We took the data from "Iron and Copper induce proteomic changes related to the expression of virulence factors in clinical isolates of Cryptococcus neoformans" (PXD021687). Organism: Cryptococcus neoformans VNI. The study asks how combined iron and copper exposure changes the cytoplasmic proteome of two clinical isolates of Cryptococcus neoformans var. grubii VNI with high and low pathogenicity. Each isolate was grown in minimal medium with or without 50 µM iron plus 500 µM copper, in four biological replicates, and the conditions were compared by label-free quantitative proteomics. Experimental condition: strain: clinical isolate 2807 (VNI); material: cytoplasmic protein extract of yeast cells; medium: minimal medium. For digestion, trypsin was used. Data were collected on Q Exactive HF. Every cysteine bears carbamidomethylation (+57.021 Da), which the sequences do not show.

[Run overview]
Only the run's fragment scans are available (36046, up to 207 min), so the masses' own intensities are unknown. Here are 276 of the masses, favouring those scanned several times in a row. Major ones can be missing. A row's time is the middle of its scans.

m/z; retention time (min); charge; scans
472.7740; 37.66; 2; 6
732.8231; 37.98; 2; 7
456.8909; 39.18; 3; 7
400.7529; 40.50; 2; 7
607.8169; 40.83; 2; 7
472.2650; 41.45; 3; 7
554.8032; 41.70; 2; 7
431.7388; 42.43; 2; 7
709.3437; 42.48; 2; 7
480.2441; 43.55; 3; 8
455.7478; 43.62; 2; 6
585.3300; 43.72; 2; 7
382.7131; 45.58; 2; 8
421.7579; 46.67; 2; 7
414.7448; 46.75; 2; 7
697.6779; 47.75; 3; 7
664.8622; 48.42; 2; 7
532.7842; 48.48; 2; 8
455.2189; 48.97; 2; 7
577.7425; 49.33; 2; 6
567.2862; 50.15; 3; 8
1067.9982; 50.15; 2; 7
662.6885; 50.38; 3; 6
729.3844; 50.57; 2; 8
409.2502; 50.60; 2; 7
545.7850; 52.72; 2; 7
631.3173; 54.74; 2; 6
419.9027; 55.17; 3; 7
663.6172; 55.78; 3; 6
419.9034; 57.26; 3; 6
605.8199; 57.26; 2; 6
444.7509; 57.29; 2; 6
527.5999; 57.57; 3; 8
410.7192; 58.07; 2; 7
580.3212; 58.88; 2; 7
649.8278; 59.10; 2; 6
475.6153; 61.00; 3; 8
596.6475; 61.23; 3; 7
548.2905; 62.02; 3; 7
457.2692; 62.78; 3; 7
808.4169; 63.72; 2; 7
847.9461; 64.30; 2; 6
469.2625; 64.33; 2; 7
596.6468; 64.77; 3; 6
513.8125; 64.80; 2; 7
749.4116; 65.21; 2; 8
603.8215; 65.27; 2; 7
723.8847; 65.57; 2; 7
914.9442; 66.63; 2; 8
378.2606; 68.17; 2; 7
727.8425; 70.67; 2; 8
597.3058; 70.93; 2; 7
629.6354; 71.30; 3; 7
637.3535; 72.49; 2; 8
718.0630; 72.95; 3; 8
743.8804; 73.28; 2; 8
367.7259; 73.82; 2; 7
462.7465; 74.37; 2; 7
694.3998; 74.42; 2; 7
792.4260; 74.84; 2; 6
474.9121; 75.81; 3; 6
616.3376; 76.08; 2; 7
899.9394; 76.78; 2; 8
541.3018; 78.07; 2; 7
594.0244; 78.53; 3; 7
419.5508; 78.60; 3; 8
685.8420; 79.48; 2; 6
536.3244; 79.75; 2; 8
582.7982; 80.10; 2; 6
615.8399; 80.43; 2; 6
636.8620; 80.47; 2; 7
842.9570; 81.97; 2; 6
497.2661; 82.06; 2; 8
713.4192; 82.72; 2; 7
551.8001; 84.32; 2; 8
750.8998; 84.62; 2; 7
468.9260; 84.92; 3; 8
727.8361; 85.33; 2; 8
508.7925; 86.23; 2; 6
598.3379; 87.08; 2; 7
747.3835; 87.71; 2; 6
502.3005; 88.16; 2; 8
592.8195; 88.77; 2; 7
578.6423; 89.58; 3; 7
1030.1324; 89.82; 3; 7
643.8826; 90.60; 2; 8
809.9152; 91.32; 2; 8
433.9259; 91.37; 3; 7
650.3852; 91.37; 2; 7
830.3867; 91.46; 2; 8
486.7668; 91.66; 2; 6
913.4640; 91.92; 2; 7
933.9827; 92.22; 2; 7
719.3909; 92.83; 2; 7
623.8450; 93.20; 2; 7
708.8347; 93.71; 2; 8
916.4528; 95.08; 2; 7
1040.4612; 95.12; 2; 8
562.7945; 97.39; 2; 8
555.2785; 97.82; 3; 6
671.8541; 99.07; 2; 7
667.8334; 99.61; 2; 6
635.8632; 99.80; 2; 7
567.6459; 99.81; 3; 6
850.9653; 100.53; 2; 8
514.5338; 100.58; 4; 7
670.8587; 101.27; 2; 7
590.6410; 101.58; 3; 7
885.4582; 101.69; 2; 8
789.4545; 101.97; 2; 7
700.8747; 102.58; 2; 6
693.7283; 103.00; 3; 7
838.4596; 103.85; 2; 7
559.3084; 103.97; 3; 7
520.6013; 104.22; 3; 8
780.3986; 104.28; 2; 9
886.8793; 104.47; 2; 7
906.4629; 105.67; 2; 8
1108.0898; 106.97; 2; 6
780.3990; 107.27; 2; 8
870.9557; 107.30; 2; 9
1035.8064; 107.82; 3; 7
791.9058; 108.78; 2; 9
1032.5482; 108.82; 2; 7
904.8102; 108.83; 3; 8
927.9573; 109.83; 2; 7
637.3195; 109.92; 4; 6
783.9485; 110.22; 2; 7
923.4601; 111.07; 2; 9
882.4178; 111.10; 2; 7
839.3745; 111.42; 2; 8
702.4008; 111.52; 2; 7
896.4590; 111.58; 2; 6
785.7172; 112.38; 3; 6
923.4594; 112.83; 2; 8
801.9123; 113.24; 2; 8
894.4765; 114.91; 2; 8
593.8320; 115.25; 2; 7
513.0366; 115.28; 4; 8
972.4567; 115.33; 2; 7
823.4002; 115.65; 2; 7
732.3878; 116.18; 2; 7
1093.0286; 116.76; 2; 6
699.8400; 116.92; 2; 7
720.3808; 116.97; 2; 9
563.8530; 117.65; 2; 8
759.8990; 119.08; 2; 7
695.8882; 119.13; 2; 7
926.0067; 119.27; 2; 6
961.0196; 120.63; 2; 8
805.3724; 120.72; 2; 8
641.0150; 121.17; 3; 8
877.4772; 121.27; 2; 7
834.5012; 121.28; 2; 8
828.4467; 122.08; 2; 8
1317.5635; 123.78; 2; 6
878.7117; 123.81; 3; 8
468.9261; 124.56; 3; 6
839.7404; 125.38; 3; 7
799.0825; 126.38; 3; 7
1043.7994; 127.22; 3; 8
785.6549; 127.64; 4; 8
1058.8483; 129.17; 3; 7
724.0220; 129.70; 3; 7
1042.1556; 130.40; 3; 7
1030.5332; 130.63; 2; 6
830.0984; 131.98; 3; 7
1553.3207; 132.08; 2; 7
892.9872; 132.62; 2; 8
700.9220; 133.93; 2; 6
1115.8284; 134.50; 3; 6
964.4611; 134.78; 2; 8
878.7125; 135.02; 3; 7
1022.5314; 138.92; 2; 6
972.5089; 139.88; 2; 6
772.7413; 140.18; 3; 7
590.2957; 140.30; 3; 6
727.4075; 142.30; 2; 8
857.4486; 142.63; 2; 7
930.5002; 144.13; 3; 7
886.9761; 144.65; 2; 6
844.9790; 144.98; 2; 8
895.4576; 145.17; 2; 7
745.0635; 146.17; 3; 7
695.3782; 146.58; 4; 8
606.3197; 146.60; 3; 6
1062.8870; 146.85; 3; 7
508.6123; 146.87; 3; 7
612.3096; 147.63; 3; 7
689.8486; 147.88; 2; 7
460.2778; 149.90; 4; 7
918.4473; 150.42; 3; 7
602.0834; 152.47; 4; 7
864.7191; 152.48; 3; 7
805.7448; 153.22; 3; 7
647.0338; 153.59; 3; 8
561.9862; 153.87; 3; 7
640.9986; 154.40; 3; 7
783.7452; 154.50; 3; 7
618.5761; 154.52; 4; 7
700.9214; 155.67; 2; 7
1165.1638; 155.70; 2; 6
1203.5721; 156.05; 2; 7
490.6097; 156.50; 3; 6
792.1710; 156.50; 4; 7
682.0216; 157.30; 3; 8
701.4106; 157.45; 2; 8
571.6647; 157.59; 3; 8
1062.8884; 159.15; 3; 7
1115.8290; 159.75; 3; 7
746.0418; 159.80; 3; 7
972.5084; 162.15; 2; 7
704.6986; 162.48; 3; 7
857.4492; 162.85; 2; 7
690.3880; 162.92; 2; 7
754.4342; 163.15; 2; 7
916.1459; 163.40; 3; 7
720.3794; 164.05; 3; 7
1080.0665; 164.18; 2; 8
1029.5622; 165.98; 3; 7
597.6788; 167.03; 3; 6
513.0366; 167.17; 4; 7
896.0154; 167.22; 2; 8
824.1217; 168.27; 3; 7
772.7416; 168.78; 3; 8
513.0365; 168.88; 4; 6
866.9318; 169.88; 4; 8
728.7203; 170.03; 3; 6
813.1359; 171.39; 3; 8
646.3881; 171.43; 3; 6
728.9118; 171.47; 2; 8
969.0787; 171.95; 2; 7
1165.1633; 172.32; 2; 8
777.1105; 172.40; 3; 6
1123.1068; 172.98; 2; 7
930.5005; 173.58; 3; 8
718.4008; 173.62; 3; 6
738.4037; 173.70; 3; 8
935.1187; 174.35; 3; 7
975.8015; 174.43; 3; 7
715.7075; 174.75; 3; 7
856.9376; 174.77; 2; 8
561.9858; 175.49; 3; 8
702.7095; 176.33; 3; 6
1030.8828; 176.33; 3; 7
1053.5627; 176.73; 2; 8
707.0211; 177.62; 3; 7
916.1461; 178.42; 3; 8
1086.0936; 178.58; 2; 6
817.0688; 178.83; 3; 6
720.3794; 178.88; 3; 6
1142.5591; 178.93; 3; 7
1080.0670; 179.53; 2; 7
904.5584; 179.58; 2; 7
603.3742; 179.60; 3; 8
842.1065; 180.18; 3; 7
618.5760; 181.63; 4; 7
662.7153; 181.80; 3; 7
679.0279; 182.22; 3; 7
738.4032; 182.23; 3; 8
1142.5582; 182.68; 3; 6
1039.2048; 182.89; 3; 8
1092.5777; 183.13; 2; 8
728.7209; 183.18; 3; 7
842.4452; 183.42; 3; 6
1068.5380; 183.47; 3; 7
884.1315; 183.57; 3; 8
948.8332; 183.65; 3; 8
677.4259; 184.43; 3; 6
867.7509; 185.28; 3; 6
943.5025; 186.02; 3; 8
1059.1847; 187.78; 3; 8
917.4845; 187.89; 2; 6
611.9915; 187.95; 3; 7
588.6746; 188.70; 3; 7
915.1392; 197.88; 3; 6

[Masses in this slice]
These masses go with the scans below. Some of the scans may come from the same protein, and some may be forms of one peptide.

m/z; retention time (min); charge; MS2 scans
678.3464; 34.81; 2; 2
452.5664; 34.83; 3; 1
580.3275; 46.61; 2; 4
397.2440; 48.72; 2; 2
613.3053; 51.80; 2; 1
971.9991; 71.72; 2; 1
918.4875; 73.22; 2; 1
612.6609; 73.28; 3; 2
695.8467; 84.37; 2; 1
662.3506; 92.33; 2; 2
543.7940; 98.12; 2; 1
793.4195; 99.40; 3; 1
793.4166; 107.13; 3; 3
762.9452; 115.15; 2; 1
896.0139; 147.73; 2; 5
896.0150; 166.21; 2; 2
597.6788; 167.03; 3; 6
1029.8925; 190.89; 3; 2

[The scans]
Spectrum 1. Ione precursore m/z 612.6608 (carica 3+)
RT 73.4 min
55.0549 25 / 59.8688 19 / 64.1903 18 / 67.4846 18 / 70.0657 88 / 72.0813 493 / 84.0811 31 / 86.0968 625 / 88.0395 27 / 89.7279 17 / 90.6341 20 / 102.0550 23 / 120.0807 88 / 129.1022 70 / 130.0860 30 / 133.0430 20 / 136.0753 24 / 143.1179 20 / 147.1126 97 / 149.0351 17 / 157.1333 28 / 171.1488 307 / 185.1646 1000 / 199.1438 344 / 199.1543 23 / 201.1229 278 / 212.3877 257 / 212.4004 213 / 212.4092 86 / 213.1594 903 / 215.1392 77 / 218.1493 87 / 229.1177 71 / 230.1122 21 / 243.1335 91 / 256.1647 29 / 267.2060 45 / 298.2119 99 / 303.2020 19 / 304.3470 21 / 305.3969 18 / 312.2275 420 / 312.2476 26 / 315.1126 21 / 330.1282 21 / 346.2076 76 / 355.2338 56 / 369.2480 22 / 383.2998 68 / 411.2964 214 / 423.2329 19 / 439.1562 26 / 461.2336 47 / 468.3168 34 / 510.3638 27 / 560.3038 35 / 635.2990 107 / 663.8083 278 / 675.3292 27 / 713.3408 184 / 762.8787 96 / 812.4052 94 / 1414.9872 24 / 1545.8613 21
Suggested sequence: LVVVVGPCSIHDVDQAK (confidence 0.99)
Source protein: Phospho-2-dehydro-3-deoxyheptonate aldolase (CNAG_01400, J9VJU9)
Assignments: {"immonium P": 70.0657, "immonium V": 72.0813, "immonium K-17": 84.0811, "immonium L/I": 86.0968, "immonium D": 88.0395, "y1-18": 129.1022, "y1-17": 130.0860, "immonium C(cam)": 133.0430, "y1": 147.1126, "internal VV-28": 171.1488, "a2": 185.1646, "internal VV": 199.1438, "y2-17": 201.1229, "b2": 213.1594, "y2": 218.1493, "internal VVG": 256.1647, "internal VVV": 298.2119, "b3": 312.2275, "internal GPC": 315.1126, "internal DVD": 330.1282, "y3": 346.2076, "internal VVVG": 355.2338, "a4": 383.2998, "b4": 411.2964, "y4": 461.2336, "b5": 510.3638, "y5": 560.3038, "y11^2+": 635.2990, "y12^2+": 663.8083, "y6": 675.3292, "y13^2+": 713.3408, "y14^2+": 762.8787}

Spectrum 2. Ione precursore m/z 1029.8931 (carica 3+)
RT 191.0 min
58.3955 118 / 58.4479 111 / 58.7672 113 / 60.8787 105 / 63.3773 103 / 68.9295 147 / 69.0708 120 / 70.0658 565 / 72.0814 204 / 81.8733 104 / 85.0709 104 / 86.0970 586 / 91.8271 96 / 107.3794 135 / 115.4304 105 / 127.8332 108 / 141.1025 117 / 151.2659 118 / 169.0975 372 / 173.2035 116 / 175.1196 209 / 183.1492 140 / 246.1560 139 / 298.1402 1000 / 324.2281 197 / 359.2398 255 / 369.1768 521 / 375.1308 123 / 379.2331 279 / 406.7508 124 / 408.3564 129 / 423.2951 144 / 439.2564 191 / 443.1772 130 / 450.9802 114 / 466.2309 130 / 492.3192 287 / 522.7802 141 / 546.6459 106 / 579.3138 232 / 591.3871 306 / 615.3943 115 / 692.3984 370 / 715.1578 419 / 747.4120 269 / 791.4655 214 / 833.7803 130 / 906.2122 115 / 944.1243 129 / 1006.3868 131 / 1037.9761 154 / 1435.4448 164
Suggested sequence: [Acetyl]-SAPAPLIVCIGNPLLDITVGPAEGPAYLAR (confidence 0.90)
Source protein: Adenosine kinase (CNAG_06489, J9W3F0)
Assignments: {"immonium P": 70.0658, "immonium V": 72.0814, "immonium L/I": 86.0970, "internal AP-28": 141.1025, "internal AP": 169.0975, "y1": 175.1196, "y2": 246.1560, "b3": 298.1402, "internal PLI": 324.2281, "y3": 359.2398, "b4": 369.1768, "internal PAPL": 379.2331, "internal PLIV": 423.2951, "internal PLLD": 439.2564, "b5": 466.2309, "internal PAPLI": 492.3192, "y10^2+": 522.7802, "b6": 579.3138, "internal PAPLIV": 591.3871, "b7": 692.3984, "y7": 747.4120, "b8": 791.4655}

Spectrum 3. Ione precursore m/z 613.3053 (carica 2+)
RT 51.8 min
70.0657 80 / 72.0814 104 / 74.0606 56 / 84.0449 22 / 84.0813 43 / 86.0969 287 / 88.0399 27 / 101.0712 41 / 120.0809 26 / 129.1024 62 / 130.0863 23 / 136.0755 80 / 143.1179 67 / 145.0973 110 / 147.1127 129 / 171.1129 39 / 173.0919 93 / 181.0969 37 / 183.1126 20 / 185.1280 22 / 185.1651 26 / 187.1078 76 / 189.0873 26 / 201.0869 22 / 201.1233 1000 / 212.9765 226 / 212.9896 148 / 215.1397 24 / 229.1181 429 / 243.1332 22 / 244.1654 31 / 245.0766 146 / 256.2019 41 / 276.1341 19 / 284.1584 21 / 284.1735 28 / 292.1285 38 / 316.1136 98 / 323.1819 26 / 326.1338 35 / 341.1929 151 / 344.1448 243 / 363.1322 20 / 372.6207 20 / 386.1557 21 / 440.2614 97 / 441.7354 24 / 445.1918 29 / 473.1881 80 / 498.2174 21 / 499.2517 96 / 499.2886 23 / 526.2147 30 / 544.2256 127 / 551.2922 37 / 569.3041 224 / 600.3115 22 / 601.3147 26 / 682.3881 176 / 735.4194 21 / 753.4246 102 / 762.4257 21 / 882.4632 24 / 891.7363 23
Suggested sequence: DLDEAIEVGHK (confidence 0.99)
Source protein: Adenosine kinase (CNAG_06489, J9W3F0)
Assignments: {"immonium V": 72.0814, "immonium E-18": 84.0449, "immonium K-17": 84.0813, "immonium L/I": 86.0969, "a1": 88.0399, "y1-18": 129.1024, "y1-17": 130.0863, "y1": 147.1127, "internal EA-28": 173.0919, "internal AI": 185.1280, "internal EA": 201.0869, "a2": 201.1233, "internal IE-28": 215.1397, "b2": 229.1181, "internal IE": 243.1332, "internal DE": 245.0766, "y2": 284.1735, "internal DEA": 316.1136, "y3-18": 323.1819, "b3-18": 326.1338, "y3": 341.1929, "b3": 344.1448, "y4": 440.2614, "y8^2+": 441.7354, "a4": 445.1918, "b4": 473.1881, "y9^2+": 499.2517, "b5-18": 526.2147, "b5": 544.2256, "y5-18": 551.2922, "y5": 569.3041, "y6": 682.3881, "y7-18": 735.4194, "y7": 753.4246, "y8": 882.4632}

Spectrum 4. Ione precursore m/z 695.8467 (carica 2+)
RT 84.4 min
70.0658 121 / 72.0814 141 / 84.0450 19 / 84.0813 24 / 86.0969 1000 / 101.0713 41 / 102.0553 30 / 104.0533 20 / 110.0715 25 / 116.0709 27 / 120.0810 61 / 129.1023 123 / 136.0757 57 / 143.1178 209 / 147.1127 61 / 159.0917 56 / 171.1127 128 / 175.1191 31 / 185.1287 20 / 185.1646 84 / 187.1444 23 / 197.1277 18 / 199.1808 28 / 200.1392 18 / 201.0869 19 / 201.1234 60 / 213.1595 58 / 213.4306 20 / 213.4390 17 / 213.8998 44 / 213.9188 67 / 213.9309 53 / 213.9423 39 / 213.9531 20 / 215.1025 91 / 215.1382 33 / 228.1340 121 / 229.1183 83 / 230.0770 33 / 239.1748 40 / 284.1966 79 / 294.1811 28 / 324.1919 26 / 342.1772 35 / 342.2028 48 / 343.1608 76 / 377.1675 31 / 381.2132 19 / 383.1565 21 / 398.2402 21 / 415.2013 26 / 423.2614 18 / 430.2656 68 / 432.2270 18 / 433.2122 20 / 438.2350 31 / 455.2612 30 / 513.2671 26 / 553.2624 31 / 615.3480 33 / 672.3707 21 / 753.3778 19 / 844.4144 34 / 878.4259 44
Suggested sequence: GLINDPDIDGSFK (confidence 0.99)
Source protein: Phospho-2-dehydro-3-deoxyheptonate aldolase (CNAG_01400, J9VJU9)
Assignments: {"immonium P": 70.0658, "immonium K-17": 84.0813, "immonium L/I": 86.0969, "immonium F": 120.0810, "y1-18": 129.1023, "a2": 143.1178, "y1": 147.1127, "b2": 171.1127, "internal IN-28": 200.1392, "internal DI-28": 201.1234, "internal IN": 228.1340, "internal DI": 229.1183, "internal ND": 230.0770, "b3": 284.1966, "y2": 294.1811, "internal IND": 343.1608, "y3": 381.2132, "b4": 398.2402, "y4": 438.2350, "b5": 513.2671, "y5": 553.2624, "y8": 878.4259}

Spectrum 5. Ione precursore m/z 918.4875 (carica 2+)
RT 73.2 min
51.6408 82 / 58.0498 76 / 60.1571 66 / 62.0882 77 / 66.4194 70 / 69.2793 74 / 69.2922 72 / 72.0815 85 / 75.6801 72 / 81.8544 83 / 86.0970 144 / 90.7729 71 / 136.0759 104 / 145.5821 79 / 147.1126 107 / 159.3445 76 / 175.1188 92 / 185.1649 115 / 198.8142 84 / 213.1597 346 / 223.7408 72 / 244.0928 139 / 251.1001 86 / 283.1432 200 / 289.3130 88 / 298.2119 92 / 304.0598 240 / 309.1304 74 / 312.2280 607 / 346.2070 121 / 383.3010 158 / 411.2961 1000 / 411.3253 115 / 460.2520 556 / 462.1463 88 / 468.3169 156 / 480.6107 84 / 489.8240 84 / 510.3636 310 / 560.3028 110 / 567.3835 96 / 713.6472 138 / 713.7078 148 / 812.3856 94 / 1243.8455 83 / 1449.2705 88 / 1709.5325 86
The same neutral mass as scan 1, in a different charge state and at about the same time. Shared peaks include scan 1's b2, b3, b4, b5, y1, y3 and y5.
Suggested sequence: LVVVVGPCSIHDVDQAK (confidence 0.99)
Source protein: Phospho-2-dehydro-3-deoxyheptonate aldolase (CNAG_01400, J9VJU9)
Assignments: {"immonium V": 72.0815, "immonium L/I": 86.0970, "y1": 147.1126, "a2": 185.1649, "b2": 213.1597, "internal DQ": 244.0928, "internal VVV": 298.2119, "b3": 312.2280, "y3": 346.2070, "a4": 383.3010, "b4": 411.2961, "b5": 510.3636, "y5": 560.3028, "b6": 567.3835, "y7": 812.3856}

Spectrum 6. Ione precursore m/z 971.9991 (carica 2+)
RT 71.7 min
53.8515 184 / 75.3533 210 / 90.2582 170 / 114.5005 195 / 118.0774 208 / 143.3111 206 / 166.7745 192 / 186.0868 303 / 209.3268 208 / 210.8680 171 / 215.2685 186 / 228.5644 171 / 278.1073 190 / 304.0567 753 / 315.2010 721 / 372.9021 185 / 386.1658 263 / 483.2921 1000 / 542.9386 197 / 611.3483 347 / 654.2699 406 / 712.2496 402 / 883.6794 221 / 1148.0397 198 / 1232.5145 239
Suggested sequence: ANEAEGVVSAYQIQPAPAK (confidence 0.90)
Source protein: Adenosine kinase (CNAG_06489, J9W3F0)
Assignments: {"b2": 186.0868, "y3": 315.2010, "b4": 386.1658, "y5": 483.2921, "y6": 611.3483, "b7-17": 654.2699}

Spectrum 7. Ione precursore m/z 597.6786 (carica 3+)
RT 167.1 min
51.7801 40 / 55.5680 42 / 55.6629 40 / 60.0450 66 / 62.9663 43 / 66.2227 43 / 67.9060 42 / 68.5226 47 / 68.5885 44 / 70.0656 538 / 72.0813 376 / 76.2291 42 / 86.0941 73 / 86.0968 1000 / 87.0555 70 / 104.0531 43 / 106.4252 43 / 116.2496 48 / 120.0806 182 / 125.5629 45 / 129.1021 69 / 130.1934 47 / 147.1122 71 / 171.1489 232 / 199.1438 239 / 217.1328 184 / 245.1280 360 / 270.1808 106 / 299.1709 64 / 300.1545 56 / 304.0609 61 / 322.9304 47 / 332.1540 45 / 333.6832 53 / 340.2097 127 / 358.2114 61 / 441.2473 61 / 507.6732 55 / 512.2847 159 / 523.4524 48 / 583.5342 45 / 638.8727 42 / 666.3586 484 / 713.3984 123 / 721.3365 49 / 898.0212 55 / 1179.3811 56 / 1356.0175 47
Suggested sequence: VVALNLSAPFIPQFFK (confidence 0.90)
Source protein: Adenosine kinase (CNAG_06489, J9W3F0)
Assignments: {"immonium S": 60.0450, "immonium P": 70.0656, "immonium V": 72.0813, "immonium L/I": 86.0968, "immonium N": 87.0555, "immonium F": 120.0806, "y1-18": 129.1021, "y1": 147.1122, "a2": 171.1489, "b2": 199.1438, "internal PF-28": 217.1328, "internal PF": 245.1280, "b3": 270.1808, "internal ALN": 299.1709, "y5^2+": 333.6832, "internal PFI": 358.2114, "y3": 441.2473, "y8^2+": 512.2847, "y5": 666.3586}

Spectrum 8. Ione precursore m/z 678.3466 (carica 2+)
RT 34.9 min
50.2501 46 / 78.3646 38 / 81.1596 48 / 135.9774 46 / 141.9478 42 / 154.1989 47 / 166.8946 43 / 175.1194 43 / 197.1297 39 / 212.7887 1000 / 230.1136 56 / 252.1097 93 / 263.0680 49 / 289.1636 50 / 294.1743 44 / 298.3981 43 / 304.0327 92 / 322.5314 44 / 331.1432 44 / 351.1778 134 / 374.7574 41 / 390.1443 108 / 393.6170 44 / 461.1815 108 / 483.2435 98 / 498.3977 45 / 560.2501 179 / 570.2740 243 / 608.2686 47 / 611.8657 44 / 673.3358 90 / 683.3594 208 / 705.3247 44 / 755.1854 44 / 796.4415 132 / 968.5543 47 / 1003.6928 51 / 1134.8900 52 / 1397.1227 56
Suggested sequence: TGACAVILSGHNR (confidence 0.99)
Source protein: Adenosine kinase (CNAG_06489, J9W3F0)
Assignments: {"y1": 175.1194, "b3": 230.1136, "y2": 289.1636, "internal CAV": 331.1432, "b4": 390.1443, "b5": 461.1815, "y4": 483.2435, "b6": 560.2501, "y5": 570.2740, "b7": 673.3358, "y6": 683.3594, "y7": 796.4415}

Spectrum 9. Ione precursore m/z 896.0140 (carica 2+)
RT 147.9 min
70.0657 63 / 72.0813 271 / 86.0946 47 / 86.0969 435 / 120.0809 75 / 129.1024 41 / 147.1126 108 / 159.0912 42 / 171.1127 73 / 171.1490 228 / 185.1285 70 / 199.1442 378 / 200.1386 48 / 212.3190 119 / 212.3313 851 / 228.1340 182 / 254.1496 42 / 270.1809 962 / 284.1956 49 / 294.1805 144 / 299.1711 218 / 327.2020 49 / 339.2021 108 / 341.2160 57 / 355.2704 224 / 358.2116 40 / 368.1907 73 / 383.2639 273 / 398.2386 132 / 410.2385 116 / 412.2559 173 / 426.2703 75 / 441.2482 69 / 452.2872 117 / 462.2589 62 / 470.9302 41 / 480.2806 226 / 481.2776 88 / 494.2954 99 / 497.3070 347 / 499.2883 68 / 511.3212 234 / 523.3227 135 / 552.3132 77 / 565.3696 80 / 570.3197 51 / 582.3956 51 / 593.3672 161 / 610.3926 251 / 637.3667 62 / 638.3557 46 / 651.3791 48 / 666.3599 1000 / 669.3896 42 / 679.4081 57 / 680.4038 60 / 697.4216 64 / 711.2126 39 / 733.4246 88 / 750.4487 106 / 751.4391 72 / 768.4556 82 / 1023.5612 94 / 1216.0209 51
Same neutral mass as scan 7, at another charge, but 19 min earlier. Recurring here: that scan's b2, b3, y1, y3 and y5.
Suggested sequence: VVALNLSAPFIPQFFK (confidence 0.99)
Source protein: Adenosine kinase (CNAG_06489, J9W3F0)
Assignments: {"immonium P": 70.0657, "immonium V": 72.0813, "immonium L/I": 86.0969, "immonium F": 120.0809, "y1-18": 129.1024, "y1": 147.1126, "internal VA": 171.1127, "a2": 171.1490, "internal AL": 185.1285, "b2": 199.1442, "internal LN-28": 200.1386, "internal LN": 228.1340, "b3": 270.1809, "internal VAL": 284.1956, "y2": 294.1805, "internal ALN": 299.1711, "internal IPQ": 339.2021, "internal LNL": 341.2160, "a4": 355.2704, "internal PFI": 358.2116, "b4": 383.2639, "internal VALN": 398.2386, "internal ALNL": 412.2559, "y3": 441.2482, "b5-17": 480.2806, "b5": 497.3070, "a6": 582.3956, "b6-17": 593.3672, "b6": 610.3926, "y5": 666.3599, "b7-18": 679.4081, "b7": 697.4216, "b8-18": 750.4487, "b8-17": 751.4391, "b8": 768.4556, "y8": 1023.5612}

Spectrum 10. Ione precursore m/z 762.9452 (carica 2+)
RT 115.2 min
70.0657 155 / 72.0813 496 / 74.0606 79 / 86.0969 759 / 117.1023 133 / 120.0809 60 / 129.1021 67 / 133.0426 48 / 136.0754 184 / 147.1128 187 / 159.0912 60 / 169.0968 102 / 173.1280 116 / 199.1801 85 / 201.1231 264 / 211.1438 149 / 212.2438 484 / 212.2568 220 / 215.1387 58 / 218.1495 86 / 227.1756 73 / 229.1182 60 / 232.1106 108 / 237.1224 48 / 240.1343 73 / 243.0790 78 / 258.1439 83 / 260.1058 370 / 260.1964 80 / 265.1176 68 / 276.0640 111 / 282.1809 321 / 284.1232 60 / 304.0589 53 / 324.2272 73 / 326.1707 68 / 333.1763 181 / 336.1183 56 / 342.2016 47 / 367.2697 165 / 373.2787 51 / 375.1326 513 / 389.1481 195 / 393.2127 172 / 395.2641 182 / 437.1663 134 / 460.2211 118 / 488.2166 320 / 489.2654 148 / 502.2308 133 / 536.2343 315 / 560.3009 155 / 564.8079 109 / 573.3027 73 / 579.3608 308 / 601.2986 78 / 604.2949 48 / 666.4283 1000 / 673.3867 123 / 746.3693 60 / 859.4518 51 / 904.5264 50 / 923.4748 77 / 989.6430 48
Suggested sequence: VTGYDPLIPPALLR (confidence 0.90)
Source protein: Phospho-2-dehydro-3-deoxyheptonate aldolase (CNAG_01400, J9VJU9)
Assignments: {"immonium P": 70.0657, "immonium V": 72.0813, "immonium T": 74.0606, "immonium L/I": 86.0969, "immonium Y": 136.0754, "a2": 173.1280, "b2": 201.1231, "b3-18": 240.1343, "b3": 258.1439, "internal PAL": 282.1809, "internal PLI": 324.2272, "internal DPL": 326.1707, "internal GYD": 336.1183, "internal PALL": 395.2641, "internal TGYD": 437.1663, "b5": 536.2343, "y6": 666.4283, "b7": 746.3693, "b8": 859.4518, "y9": 989.6430}
Probable second peptide in the scan: VCDLISYIAGVDAK [z=2] - y1 147.1128, y2 218.1495, b2 260.1058, y3 333.1763, b3 375.1326, b4 488.2166, y5 489.2654, y6 560.3009, b5 601.2986, y7 673.3867, y9 923.4748

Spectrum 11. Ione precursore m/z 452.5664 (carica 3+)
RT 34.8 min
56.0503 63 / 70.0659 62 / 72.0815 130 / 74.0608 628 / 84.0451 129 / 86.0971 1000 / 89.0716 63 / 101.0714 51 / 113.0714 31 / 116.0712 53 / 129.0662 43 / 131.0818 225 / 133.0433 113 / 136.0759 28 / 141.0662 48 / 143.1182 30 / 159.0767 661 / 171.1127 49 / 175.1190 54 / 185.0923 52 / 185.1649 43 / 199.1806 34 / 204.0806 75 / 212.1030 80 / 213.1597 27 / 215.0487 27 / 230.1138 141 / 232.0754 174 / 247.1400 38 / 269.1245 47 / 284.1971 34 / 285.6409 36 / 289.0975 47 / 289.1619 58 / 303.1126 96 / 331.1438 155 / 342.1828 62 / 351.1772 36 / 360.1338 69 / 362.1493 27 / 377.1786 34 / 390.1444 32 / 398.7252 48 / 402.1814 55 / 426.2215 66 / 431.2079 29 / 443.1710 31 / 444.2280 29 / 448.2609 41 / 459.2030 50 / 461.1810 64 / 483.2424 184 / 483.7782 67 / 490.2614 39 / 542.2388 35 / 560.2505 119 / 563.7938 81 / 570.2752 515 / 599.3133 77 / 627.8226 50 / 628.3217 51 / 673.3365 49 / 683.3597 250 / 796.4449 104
The same neutral mass as scan 8, at another charge and at about the same time. Shared peaks include scan 8's b6, b7, y1, y2, y4, y5, y6 and y7.
Suggested sequence: TGACAVILSGHNR (confidence 0.99)
Source protein: Adenosine kinase (CNAG_06489, J9W3F0)
Assignments: {"immonium V": 72.0815, "a1": 74.0608, "immonium L/I": 86.0971, "internal GA-28": 101.0714, "internal GA": 129.0662, "a2": 131.0818, "immonium C(cam)": 133.0433, "b2-18": 141.0662, "internal AV-28": 143.1182, "b2": 159.0767, "internal AV": 171.1127, "y1": 175.1190, "internal VI-28": 185.1649, "internal AC-28": 204.0806, "b3-18": 212.1030, "internal VI": 213.1597, "b3": 230.1138, "internal AC": 232.0754, "internal AVI": 284.1971, "y5^2+": 285.6409, "internal GAC": 289.0975, "y2": 289.1619, "internal ACA": 303.1126, "internal CAV": 331.1438, "y6^2+": 342.1828, "internal GACA": 360.1338, "a4": 362.1493, "b4": 390.1444, "y7^2+": 398.7252, "internal ACAV": 402.1814, "y3": 426.2215, "b5-18": 443.1710, "internal CAVI": 444.2280, "y8^2+": 448.2609, "b5": 461.1810, "y4": 483.2424, "y9^2+": 483.7782, "b6-18": 542.2388, "b6": 560.2505, "y10^2+": 563.7938, "y5": 570.2752, "y11^2+": 599.3133, "y12^2+": 627.8226, "y12^2+ M+1": 628.3217, "b7": 673.3365, "y6": 683.3597, "y7": 796.4449}

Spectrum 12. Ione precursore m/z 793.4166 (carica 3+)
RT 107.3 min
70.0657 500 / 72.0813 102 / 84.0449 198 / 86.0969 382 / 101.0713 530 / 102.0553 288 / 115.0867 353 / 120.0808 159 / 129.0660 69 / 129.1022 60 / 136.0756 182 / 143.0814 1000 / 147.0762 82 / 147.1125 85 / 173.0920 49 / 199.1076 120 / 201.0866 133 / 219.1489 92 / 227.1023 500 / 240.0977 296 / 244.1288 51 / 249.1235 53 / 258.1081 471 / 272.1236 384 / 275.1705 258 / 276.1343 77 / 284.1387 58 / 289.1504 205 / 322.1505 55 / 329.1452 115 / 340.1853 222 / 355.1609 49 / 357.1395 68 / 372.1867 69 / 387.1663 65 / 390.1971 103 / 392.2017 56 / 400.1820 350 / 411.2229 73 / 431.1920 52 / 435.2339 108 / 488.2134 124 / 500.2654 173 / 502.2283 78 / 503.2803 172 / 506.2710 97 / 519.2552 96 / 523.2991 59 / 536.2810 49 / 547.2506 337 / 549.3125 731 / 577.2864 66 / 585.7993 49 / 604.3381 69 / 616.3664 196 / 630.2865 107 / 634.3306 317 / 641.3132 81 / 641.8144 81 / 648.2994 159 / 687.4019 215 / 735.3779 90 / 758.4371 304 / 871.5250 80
Suggested sequence: AAEQFTPSHLAQPEIAALIDGAK (confidence 0.99)
Source protein: Adenosine kinase (CNAG_06489, J9W3F0)
Assignments: {"immonium P": 70.0657, "immonium E-18": 84.0449, "immonium L/I": 86.0969, "immonium Q": 101.0713, "immonium E": 102.0553, "a2": 115.0867, "immonium F": 120.0808, "internal GA": 129.0660, "y1-18": 129.1022, "b2": 143.0814, "y1": 147.1125, "internal AE-28": 173.0920, "internal TP": 199.1076, "internal AE": 201.0866, "internal PE": 227.1023, "internal EQ-18": 240.0977, "a3": 244.1288, "internal FT": 249.1235, "internal EQ": 258.1081, "b3": 272.1236, "y3": 275.1705, "internal QF": 276.1343, "internal PSH": 322.1505, "internal AEQ": 329.1452, "internal PEI": 340.1853, "internal QPE": 355.1609, "y4-18": 372.1867, "y4": 390.1971, "b4": 400.1820, "internal PEIA": 411.2229, "internal PSHL": 435.2339, "y5": 503.2803, "internal PSHLA": 506.2710, "a5": 519.2552, "b5": 547.2506, "y11^2+": 549.3125, "b11^2+": 577.2864, "y12-18^2+": 604.3381, "y6": 616.3664, "b6-18": 630.2865, "internal PSHLAQ": 634.3306, "b12^2+": 641.3132, "b12^2+ M+1": 641.8144, "b6": 648.2994, "y7": 687.4019, "y8": 758.4371, "y9": 871.5250}

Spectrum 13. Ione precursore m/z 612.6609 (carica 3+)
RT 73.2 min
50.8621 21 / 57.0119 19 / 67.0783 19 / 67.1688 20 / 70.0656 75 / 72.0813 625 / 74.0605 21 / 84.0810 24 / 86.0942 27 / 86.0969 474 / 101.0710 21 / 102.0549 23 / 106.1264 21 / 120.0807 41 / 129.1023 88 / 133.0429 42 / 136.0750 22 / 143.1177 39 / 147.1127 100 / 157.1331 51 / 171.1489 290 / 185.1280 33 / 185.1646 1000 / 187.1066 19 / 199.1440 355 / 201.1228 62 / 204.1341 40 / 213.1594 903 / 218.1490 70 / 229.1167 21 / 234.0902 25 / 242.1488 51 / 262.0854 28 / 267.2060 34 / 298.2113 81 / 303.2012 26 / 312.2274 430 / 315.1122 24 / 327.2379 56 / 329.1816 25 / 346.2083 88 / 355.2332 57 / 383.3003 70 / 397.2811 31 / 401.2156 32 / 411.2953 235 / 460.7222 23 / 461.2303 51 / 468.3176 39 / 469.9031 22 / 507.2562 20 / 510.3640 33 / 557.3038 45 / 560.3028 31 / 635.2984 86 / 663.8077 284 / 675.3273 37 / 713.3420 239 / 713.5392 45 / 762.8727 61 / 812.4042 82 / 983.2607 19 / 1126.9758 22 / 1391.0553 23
The same precursor as scan 1 and at about the same time. The peaks in common include scan 1's y3, y4, y5, y6, y11^2+, y12^2+, y13^2+ and y14^2+.
Suggested sequence: LVVVVGPCSIHDVDQAK (confidence 0.99)
Source protein: Phospho-2-dehydro-3-deoxyheptonate aldolase (CNAG_01400, J9VJU9)
Assignments: {"immonium P": 70.0656, "immonium V": 72.0813, "y1^2+": 74.0605, "immonium K-17": 84.0810, "immonium L/I": 86.0969, "immonium Q": 101.0710, "y1-18": 129.1023, "immonium C(cam)": 133.0429, "y1": 147.1127, "internal VV-28": 171.1489, "a2": 185.1646, "internal VV": 199.1440, "y2-17": 201.1228, "b2": 213.1594, "y2": 218.1490, "internal VVV": 298.2113, "b3": 312.2274, "internal GPC": 315.1122, "y3-17": 329.1816, "y3": 346.2083, "a4": 383.3003, "internal VVVV": 397.2811, "b4": 411.2953, "y4": 461.2303, "b5": 510.3640, "y5": 560.3028, "y11^2+": 635.2984, "y12^2+": 663.8077, "y6": 675.3273, "y13^2+": 713.3420, "y14^2+": 762.8727}
Probable second peptide in the scan: AIGIIAEGVPER [z=2] - b2 185.1280, b3 242.1488, b4 355.2332, y3 401.2156, b5 468.3176, y5 557.3038

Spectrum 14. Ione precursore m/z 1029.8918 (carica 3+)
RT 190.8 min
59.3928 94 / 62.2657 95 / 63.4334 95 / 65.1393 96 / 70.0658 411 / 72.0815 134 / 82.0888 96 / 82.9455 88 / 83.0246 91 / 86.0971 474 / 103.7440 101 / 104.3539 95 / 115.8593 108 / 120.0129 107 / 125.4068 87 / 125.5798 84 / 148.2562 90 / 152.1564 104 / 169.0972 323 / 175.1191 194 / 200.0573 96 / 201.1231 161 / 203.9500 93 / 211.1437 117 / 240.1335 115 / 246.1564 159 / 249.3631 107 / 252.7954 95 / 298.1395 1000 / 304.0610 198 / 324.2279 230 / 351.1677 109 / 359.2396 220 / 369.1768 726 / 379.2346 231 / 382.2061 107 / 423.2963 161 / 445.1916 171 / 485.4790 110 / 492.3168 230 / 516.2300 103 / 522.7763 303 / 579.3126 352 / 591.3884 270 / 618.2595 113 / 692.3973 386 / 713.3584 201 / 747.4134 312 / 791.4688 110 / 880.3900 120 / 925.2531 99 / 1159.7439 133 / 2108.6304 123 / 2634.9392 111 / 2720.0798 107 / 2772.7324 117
The same precursor as scan 2 and at about the same time. Shared peaks include that scan's b6, b7, b8, y1, y2, y3, y7 and y10^2+.
Suggested sequence: [Acetyl]-SAPAPLIVCIGNPLLDITVGPAEGPAYLAR (confidence 0.90)
Source protein: Adenosine kinase (CNAG_06489, J9W3F0)
Assignments: {"immonium P": 70.0658, "immonium V": 72.0815, "immonium L/I": 86.0971, "internal AP": 169.0972, "y1": 175.1191, "internal TV": 201.1231, "internal PL": 211.1437, "internal APA": 240.1335, "y2": 246.1564, "b3": 298.1395, "internal PLI": 324.2279, "b4-18": 351.1677, "y3": 359.2396, "b4": 369.1768, "internal PAPL": 379.2346, "internal IGNP": 382.2061, "internal PLIV": 423.2963, "internal PAPLI": 492.3168, "y10^2+": 522.7763, "b6": 579.3126, "internal PAPLIV": 591.3884, "b7": 692.3973, "y7": 747.4134, "b8": 791.4688}

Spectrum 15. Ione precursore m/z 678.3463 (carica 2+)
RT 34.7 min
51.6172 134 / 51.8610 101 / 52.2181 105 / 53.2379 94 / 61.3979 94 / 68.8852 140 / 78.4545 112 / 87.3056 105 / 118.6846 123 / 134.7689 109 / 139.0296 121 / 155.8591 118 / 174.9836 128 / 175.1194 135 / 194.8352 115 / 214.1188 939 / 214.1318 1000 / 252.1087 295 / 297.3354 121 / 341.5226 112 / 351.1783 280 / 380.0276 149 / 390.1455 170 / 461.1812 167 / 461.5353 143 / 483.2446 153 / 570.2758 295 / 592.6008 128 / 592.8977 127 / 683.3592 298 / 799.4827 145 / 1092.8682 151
The same precursor as scan 8 and at about the same time. Shared peaks include scan 8's b4, b5, y1, y4, y5 and y6.
Suggested sequence: TGACAVILSGHNR (confidence 0.99)
Source protein: Adenosine kinase (CNAG_06489, J9W3F0)
Assignments: {"y1": 175.1194, "b4": 390.1455, "b5": 461.1812, "y4": 483.2446, "y5": 570.2758, "y6": 683.3592}

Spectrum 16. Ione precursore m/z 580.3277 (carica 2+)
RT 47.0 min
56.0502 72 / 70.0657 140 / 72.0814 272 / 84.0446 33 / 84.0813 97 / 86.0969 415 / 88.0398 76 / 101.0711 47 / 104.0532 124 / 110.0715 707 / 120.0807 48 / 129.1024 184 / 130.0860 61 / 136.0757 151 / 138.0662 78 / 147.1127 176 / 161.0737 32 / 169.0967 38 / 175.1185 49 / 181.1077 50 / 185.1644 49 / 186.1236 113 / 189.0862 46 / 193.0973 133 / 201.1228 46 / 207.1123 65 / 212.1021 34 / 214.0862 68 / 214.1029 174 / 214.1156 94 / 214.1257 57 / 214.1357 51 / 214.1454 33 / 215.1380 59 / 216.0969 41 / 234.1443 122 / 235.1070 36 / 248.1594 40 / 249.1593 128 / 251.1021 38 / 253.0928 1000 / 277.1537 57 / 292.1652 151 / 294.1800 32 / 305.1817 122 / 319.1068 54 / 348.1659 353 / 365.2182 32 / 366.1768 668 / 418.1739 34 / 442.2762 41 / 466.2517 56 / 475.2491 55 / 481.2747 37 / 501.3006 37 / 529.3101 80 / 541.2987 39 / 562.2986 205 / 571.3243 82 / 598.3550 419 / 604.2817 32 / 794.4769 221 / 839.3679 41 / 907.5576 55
Suggested sequence: HDLPVPPVASK (confidence 0.99)
Source protein: Phospho-2-dehydro-3-deoxyheptonate aldolase (CNAG_01400, J9VJU9)
Assignments: {"immonium P": 70.0657, "immonium V": 72.0814, "immonium K-17": 84.0813, "immonium L/I": 86.0969, "immonium D": 88.0398, "immonium H": 110.0715, "y1-18": 129.1024, "y1-17": 130.0860, "y1": 147.1127, "y2": 234.1443, "b2": 253.0928, "internal PVP": 294.1800, "y3": 305.1817, "b3-18": 348.1659, "internal PPVA": 365.2182, "b3": 366.1768, "y5": 501.3006, "b5": 562.2986, "precursor-18^2+": 571.3243, "y6": 598.3550, "y8": 794.4769, "y9": 907.5576}

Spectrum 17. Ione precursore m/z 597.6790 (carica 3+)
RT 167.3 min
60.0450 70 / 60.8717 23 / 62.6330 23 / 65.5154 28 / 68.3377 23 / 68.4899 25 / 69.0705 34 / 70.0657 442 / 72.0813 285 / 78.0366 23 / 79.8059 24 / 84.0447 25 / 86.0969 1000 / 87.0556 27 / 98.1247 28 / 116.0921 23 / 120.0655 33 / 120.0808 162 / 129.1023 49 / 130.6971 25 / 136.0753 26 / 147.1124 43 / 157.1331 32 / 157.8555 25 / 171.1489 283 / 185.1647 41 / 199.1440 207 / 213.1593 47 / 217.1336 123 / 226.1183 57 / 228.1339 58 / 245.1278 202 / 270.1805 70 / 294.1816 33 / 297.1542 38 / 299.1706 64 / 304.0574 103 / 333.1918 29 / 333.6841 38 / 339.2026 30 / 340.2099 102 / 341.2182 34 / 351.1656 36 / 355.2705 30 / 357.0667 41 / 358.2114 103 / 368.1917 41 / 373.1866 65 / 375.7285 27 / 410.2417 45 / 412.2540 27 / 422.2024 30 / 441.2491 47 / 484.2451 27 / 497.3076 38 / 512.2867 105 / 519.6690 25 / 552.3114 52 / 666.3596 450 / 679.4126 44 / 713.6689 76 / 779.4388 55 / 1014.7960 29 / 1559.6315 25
Same precursor as scan 7 and at about the same time. Recurring here: that scan's b2, b3, y1, y3, y5, y5^2+ and y8^2+.
Suggested sequence: VVALNLSAPFIPQFFK (confidence 0.99)
Source protein: Adenosine kinase (CNAG_06489, J9W3F0)
Assignments: {"immonium S": 60.0450, "immonium P": 70.0657, "immonium V": 72.0813, "immonium Q-17": 84.0447, "immonium L/I": 86.0969, "immonium N": 87.0556, "immonium F": 120.0808, "y1-18": 129.1023, "y1": 147.1124, "a2": 171.1489, "b2": 199.1440, "internal PF-28": 217.1336, "internal PQ": 226.1183, "internal LN": 228.1339, "internal PF": 245.1278, "b3": 270.1805, "y2": 294.1816, "internal ALN": 299.1706, "y5^2+": 333.6841, "internal IPQ": 339.2026, "internal LNL": 341.2182, "internal PFI": 358.2114, "internal PQF": 373.1866, "internal ALNL": 412.2540, "y3": 441.2491, "b5": 497.3076, "y8^2+": 512.2867, "y5": 666.3596, "b7-18": 679.4126, "y6": 779.4388}

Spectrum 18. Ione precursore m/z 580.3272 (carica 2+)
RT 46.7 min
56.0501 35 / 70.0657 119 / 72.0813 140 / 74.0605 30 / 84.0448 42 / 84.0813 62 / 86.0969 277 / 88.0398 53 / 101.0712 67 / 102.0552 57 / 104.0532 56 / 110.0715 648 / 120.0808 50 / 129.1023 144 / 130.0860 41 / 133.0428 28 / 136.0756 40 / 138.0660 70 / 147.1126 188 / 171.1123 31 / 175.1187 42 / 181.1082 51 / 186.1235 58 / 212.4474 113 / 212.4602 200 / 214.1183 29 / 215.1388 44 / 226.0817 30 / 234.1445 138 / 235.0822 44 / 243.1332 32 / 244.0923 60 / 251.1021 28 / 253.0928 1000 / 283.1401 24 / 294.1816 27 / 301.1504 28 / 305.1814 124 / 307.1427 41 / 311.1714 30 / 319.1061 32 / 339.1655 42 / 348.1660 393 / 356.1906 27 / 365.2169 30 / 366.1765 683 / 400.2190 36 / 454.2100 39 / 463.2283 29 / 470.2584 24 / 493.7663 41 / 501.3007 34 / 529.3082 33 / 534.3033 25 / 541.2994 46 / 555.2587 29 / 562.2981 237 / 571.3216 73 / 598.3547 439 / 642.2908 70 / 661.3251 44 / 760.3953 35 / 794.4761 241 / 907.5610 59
Same precursor as scan 16 and at about the same time. Shared peaks include that scan's b5, y1, y2, y3, y5, y6, y8 and y9.
Suggested sequence: HDLPVPPVASK (confidence 0.99)
Source protein: Phospho-2-dehydro-3-deoxyheptonate aldolase (CNAG_01400, J9VJU9)
Assignments: {"immonium P": 70.0657, "immonium V": 72.0813, "immonium K-17": 84.0813, "immonium L/I": 86.0969, "immonium D": 88.0398, "immonium H": 110.0715, "y1-18": 129.1023, "y1-17": 130.0860, "y1": 147.1126, "internal VA": 171.1123, "y2": 234.1445, "b2-18": 235.0822, "b2": 253.0928, "internal PVP": 294.1816, "y3": 305.1814, "b3-18": 348.1660, "internal PPVA": 365.2169, "b3": 366.1765, "b4": 463.2283, "y5": 501.3007, "a5": 534.3033, "b5": 562.2981, "precursor-18^2+": 571.3216, "y6": 598.3547, "y8": 794.4761, "y9": 907.5610}

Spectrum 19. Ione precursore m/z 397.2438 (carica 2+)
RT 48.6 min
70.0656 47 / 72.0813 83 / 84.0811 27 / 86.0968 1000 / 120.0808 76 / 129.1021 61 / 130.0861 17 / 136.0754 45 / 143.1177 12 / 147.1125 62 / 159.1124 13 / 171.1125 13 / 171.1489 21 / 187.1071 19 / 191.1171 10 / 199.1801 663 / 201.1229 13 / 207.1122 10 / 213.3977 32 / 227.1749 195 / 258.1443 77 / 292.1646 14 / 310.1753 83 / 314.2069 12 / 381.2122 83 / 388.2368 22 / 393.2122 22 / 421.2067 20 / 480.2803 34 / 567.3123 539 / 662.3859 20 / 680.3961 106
Suggested sequence: LLSLGYK (confidence 0.99)
Source protein: DNA mismatch repair protein MSH3 (CNAG_01642, J9VTS7)
Assignments: {"immonium K-17": 84.0811, "immonium L/I": 86.0968, "y1-18": 129.1021, "y1-17": 130.0861, "immonium Y": 136.0754, "internal LG-28": 143.1177, "y1": 147.1125, "internal LG": 171.1125, "a2": 199.1801, "internal LS": 201.1229, "b2": 227.1749, "internal SLG": 258.1443, "y2-18": 292.1646, "y2": 310.1753, "b3": 314.2069, "precursor-18^2+": 388.2368, "internal SLGY": 421.2067, "y4": 480.2803, "y5": 567.3123, "y6-18": 662.3859, "y6": 680.3961}

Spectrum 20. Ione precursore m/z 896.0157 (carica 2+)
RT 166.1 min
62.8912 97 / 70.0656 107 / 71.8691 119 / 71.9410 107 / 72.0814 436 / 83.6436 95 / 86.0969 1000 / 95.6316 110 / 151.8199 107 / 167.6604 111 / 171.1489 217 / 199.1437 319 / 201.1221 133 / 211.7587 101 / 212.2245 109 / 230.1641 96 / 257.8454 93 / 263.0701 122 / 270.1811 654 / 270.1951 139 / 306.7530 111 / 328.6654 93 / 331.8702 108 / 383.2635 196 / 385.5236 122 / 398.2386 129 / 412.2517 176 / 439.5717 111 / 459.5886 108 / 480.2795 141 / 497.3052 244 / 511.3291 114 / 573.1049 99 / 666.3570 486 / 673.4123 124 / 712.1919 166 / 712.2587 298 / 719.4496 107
Same neutral mass as scan 17, at another charge. The peaks in common include scan 17's b2, b3, b5 and y5.
Suggested sequence: VVALNLSAPFIPQFFK (confidence 0.90)
Source protein: Adenosine kinase (CNAG_06489, J9W3F0)
Assignments: {"immonium P": 70.0656, "immonium V": 72.0814, "immonium L/I": 86.0969, "a2": 171.1489, "b2": 199.1437, "internal LS": 201.1221, "b3": 270.1811, "b4": 383.2635, "internal VALN": 398.2386, "internal ALNL": 412.2517, "b5-17": 480.2795, "b5": 497.3052, "y5": 666.3570}

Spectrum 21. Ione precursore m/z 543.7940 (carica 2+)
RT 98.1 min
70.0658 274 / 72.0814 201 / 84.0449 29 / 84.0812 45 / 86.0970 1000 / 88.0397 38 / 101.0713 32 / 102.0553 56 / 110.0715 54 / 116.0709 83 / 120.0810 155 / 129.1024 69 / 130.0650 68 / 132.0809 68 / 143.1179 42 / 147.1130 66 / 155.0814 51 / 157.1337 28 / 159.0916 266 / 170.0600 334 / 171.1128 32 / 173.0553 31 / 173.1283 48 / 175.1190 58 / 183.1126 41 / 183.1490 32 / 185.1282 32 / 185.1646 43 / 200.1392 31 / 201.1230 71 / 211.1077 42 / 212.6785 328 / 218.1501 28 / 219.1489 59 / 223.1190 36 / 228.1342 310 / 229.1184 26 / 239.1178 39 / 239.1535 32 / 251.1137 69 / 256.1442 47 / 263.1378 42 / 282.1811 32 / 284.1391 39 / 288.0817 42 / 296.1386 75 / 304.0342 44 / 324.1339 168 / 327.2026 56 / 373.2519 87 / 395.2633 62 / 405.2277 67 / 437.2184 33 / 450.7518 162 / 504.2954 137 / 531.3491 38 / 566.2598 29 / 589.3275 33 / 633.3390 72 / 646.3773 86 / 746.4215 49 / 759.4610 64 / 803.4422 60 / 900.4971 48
Suggested sequence: WPGLEVVMR (confidence 0.99)
Source protein: Phospho-2-dehydro-3-deoxyheptonate aldolase (CNAG_01400, J9VJU9)
Assignments: {"immonium P": 70.0658, "immonium V": 72.0814, "immonium E-18": 84.0449, "immonium L/I": 86.0970, "immonium E": 102.0553, "internal GL-28": 143.1179, "internal PG": 155.0814, "immonium W": 159.0916, "internal GL": 171.1128, "y1": 175.1190, "internal EV-28": 201.1230, "internal EV-18": 211.1077, "internal EV": 229.1184, "a2": 256.1442, "b2": 284.1391, "y3": 405.2277, "y8^2+": 450.7518, "y4": 504.2954, "y5": 633.3390, "y6": 746.4215, "y7": 803.4422, "y8": 900.4971}
Probable second peptide in the scan: LNVIDSILAK [z=2] - y1 147.1130, y2 218.1501, b2 228.1342, b3 327.2026, y5 531.3491, y6 646.3773, y7 759.4610

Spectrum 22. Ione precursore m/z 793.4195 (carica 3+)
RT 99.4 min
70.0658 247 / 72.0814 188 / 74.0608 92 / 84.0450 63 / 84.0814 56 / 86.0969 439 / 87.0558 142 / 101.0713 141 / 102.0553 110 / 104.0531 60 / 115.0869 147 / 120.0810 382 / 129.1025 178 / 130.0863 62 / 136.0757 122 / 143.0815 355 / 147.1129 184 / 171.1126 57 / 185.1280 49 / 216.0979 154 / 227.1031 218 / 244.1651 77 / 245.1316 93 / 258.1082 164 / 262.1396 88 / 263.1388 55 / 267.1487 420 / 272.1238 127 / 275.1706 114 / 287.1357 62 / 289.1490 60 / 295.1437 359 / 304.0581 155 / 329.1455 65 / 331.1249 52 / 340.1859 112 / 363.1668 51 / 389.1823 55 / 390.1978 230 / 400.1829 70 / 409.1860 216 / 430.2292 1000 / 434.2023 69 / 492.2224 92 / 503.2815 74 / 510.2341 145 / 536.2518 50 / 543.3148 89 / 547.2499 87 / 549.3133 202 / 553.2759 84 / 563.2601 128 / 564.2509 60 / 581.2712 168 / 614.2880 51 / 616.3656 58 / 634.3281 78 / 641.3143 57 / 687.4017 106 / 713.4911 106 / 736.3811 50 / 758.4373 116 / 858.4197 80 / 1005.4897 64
Same precursor as scan 12, but 8 min earlier. Recurring here: scan 12's y1, y3, y4, y5, y6, y7, y8 and y11^2+.
Suggested sequence: AAEQFTPSHLAQPEIAALIDGAK (confidence 0.99)
Source protein: Adenosine kinase (CNAG_06489, J9W3F0)
Assignments: {"immonium P": 70.0658, "y1^2+": 74.0608, "immonium E-18": 84.0450, "immonium K-17": 84.0814, "immonium L/I": 86.0969, "immonium Q": 101.0713, "immonium E": 102.0553, "a2": 115.0869, "immonium F": 120.0810, "y1-18": 129.1025, "y1-17": 130.0863, "b2": 143.0815, "y1": 147.1129, "b3": 272.1238, "y3": 275.1706, "internal AEQ": 329.1455, "internal PEI": 340.1859, "y4": 390.1978, "b4": 400.1829, "y5": 503.2815, "b5": 547.2499, "y11^2+": 549.3133, "y6": 616.3656, "internal PSHLAQ": 634.3281, "b12^2+": 641.3143, "y7": 687.4017, "y8": 758.4373}

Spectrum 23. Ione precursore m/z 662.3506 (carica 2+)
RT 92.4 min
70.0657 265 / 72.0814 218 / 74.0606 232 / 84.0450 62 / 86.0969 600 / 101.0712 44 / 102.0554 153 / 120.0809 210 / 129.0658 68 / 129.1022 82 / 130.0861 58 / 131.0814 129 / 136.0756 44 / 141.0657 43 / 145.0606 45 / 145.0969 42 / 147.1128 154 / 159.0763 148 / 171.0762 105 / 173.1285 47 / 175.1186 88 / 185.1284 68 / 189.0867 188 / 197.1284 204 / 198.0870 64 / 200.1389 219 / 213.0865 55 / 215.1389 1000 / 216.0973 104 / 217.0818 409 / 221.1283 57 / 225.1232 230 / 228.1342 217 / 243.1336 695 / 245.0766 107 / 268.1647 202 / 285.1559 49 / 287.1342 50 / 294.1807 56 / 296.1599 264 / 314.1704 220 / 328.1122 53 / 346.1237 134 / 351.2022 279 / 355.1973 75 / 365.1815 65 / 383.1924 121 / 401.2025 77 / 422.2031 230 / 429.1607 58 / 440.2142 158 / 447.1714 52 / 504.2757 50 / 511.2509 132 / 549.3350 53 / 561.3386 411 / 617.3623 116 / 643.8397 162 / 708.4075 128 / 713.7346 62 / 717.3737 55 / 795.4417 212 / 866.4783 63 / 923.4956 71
Suggested sequence: ELASGASFPIGFK (confidence 0.99)
Source protein: Phospho-2-dehydro-3-deoxyheptonate aldolase (CNAG_01400, J9VJU9)
Assignments: {"immonium P": 70.0657, "immonium E-18": 84.0450, "immonium L/I": 86.0969, "internal GA-28": 101.0712, "a1": 102.0554, "immonium F": 120.0809, "internal GA": 129.0658, "y1-18": 129.1022, "y1-17": 130.0861, "internal AS-28": 131.0814, "internal AS-18": 141.0657, "internal SG": 145.0606, "y1": 147.1128, "internal AS": 159.0763, "internal LA": 185.1284, "internal ASG-18": 198.0870, "a2": 215.1389, "internal ASG": 216.0973, "b2-18": 225.1232, "b2": 243.1336, "internal PIG": 268.1647, "internal ASGA": 287.1342, "y2": 294.1807, "b3-18": 296.1599, "b3": 314.1704, "y3": 351.2022, "b4-18": 383.1924, "b4": 401.2025, "b5-18": 440.2142, "b6-18": 511.2509, "y5": 561.3386, "y6": 708.4075, "y7": 795.4417, "y8": 866.4783, "y9": 923.4956}

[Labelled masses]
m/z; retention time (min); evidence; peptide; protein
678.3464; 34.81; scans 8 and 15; TGACAVILSGHNR; Adenosine kinase (J9W3F0)
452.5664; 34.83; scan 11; TGACAVILSGHNR; Adenosine kinase (J9W3F0)
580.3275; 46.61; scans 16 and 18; HDLPVPPVASK; Phospho-2-dehydro-3-deoxyheptonate aldolase (J9VJU9)
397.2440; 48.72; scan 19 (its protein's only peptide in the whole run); LLSLGYK; DNA mismatch repair protein MSH3 (J9VTS7) (rests on one peptide)
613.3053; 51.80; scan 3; DLDEAIEVGHK; Adenosine kinase (J9W3F0)
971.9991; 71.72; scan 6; ANEAEGVVSAYQIQPAPAK; Adenosine kinase (J9W3F0)
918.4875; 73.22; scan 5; LVVVVGPCSIHDVDQAK; Phospho-2-dehydro-3-deoxyheptonate aldolase (J9VJU9)
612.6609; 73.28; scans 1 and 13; LVVVVGPCSIHDVDQAK; Phospho-2-dehydro-3-deoxyheptonate aldolase (J9VJU9)
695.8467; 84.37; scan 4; GLINDPDIDGSFK; Phospho-2-dehydro-3-deoxyheptonate aldolase (J9VJU9)
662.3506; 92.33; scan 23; ELASGASFPIGFK; Phospho-2-dehydro-3-deoxyheptonate aldolase (J9VJU9)
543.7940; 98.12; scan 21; WPGLEVVMR; Phospho-2-dehydro-3-deoxyheptonate aldolase (J9VJU9)
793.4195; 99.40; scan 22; AAEQFTPSHLAQPEIAALIDGAK; Adenosine kinase (J9W3F0)
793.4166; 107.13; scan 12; AAEQFTPSHLAQPEIAALIDGAK; Adenosine kinase (J9W3F0)
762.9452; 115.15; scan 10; VTGYDPLIPPALLR; Phospho-2-dehydro-3-deoxyheptonate aldolase (J9VJU9)
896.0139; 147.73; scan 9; VVALNLSAPFIPQFFK; Adenosine kinase (J9W3F0)
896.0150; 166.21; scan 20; VVALNLSAPFIPQFFK; Adenosine kinase (J9W3F0)
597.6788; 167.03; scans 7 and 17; VVALNLSAPFIPQFFK; Adenosine kinase (J9W3F0)
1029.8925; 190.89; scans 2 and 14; [Acetyl]-SAPAPLIVCIGNPLLDITVGPAEGPAYLAR; Adenosine kinase (J9W3F0)

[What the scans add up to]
- Scans 1, 4, 5, 10, 13, 16, 18, 21 and 23: 6 peptides of Phospho-2-dehydro-3-deoxyheptonate aldolase (CNAG_01400, J9VJU9). These scans cover residues 18-42, 64-80, 95-103, 117-129 and 185-197 of its 392 residues.
- Scans 2, 3, 6, 7, 8, 9, 11, 12, 14, 15, 17, 20 and 22: 6 peptides of Adenosine kinase (CNAG_06489, J9W3F0). These scans cover residues 2-31, 101-132, 140-162, 191-206 and 327-337 of its 358 residues.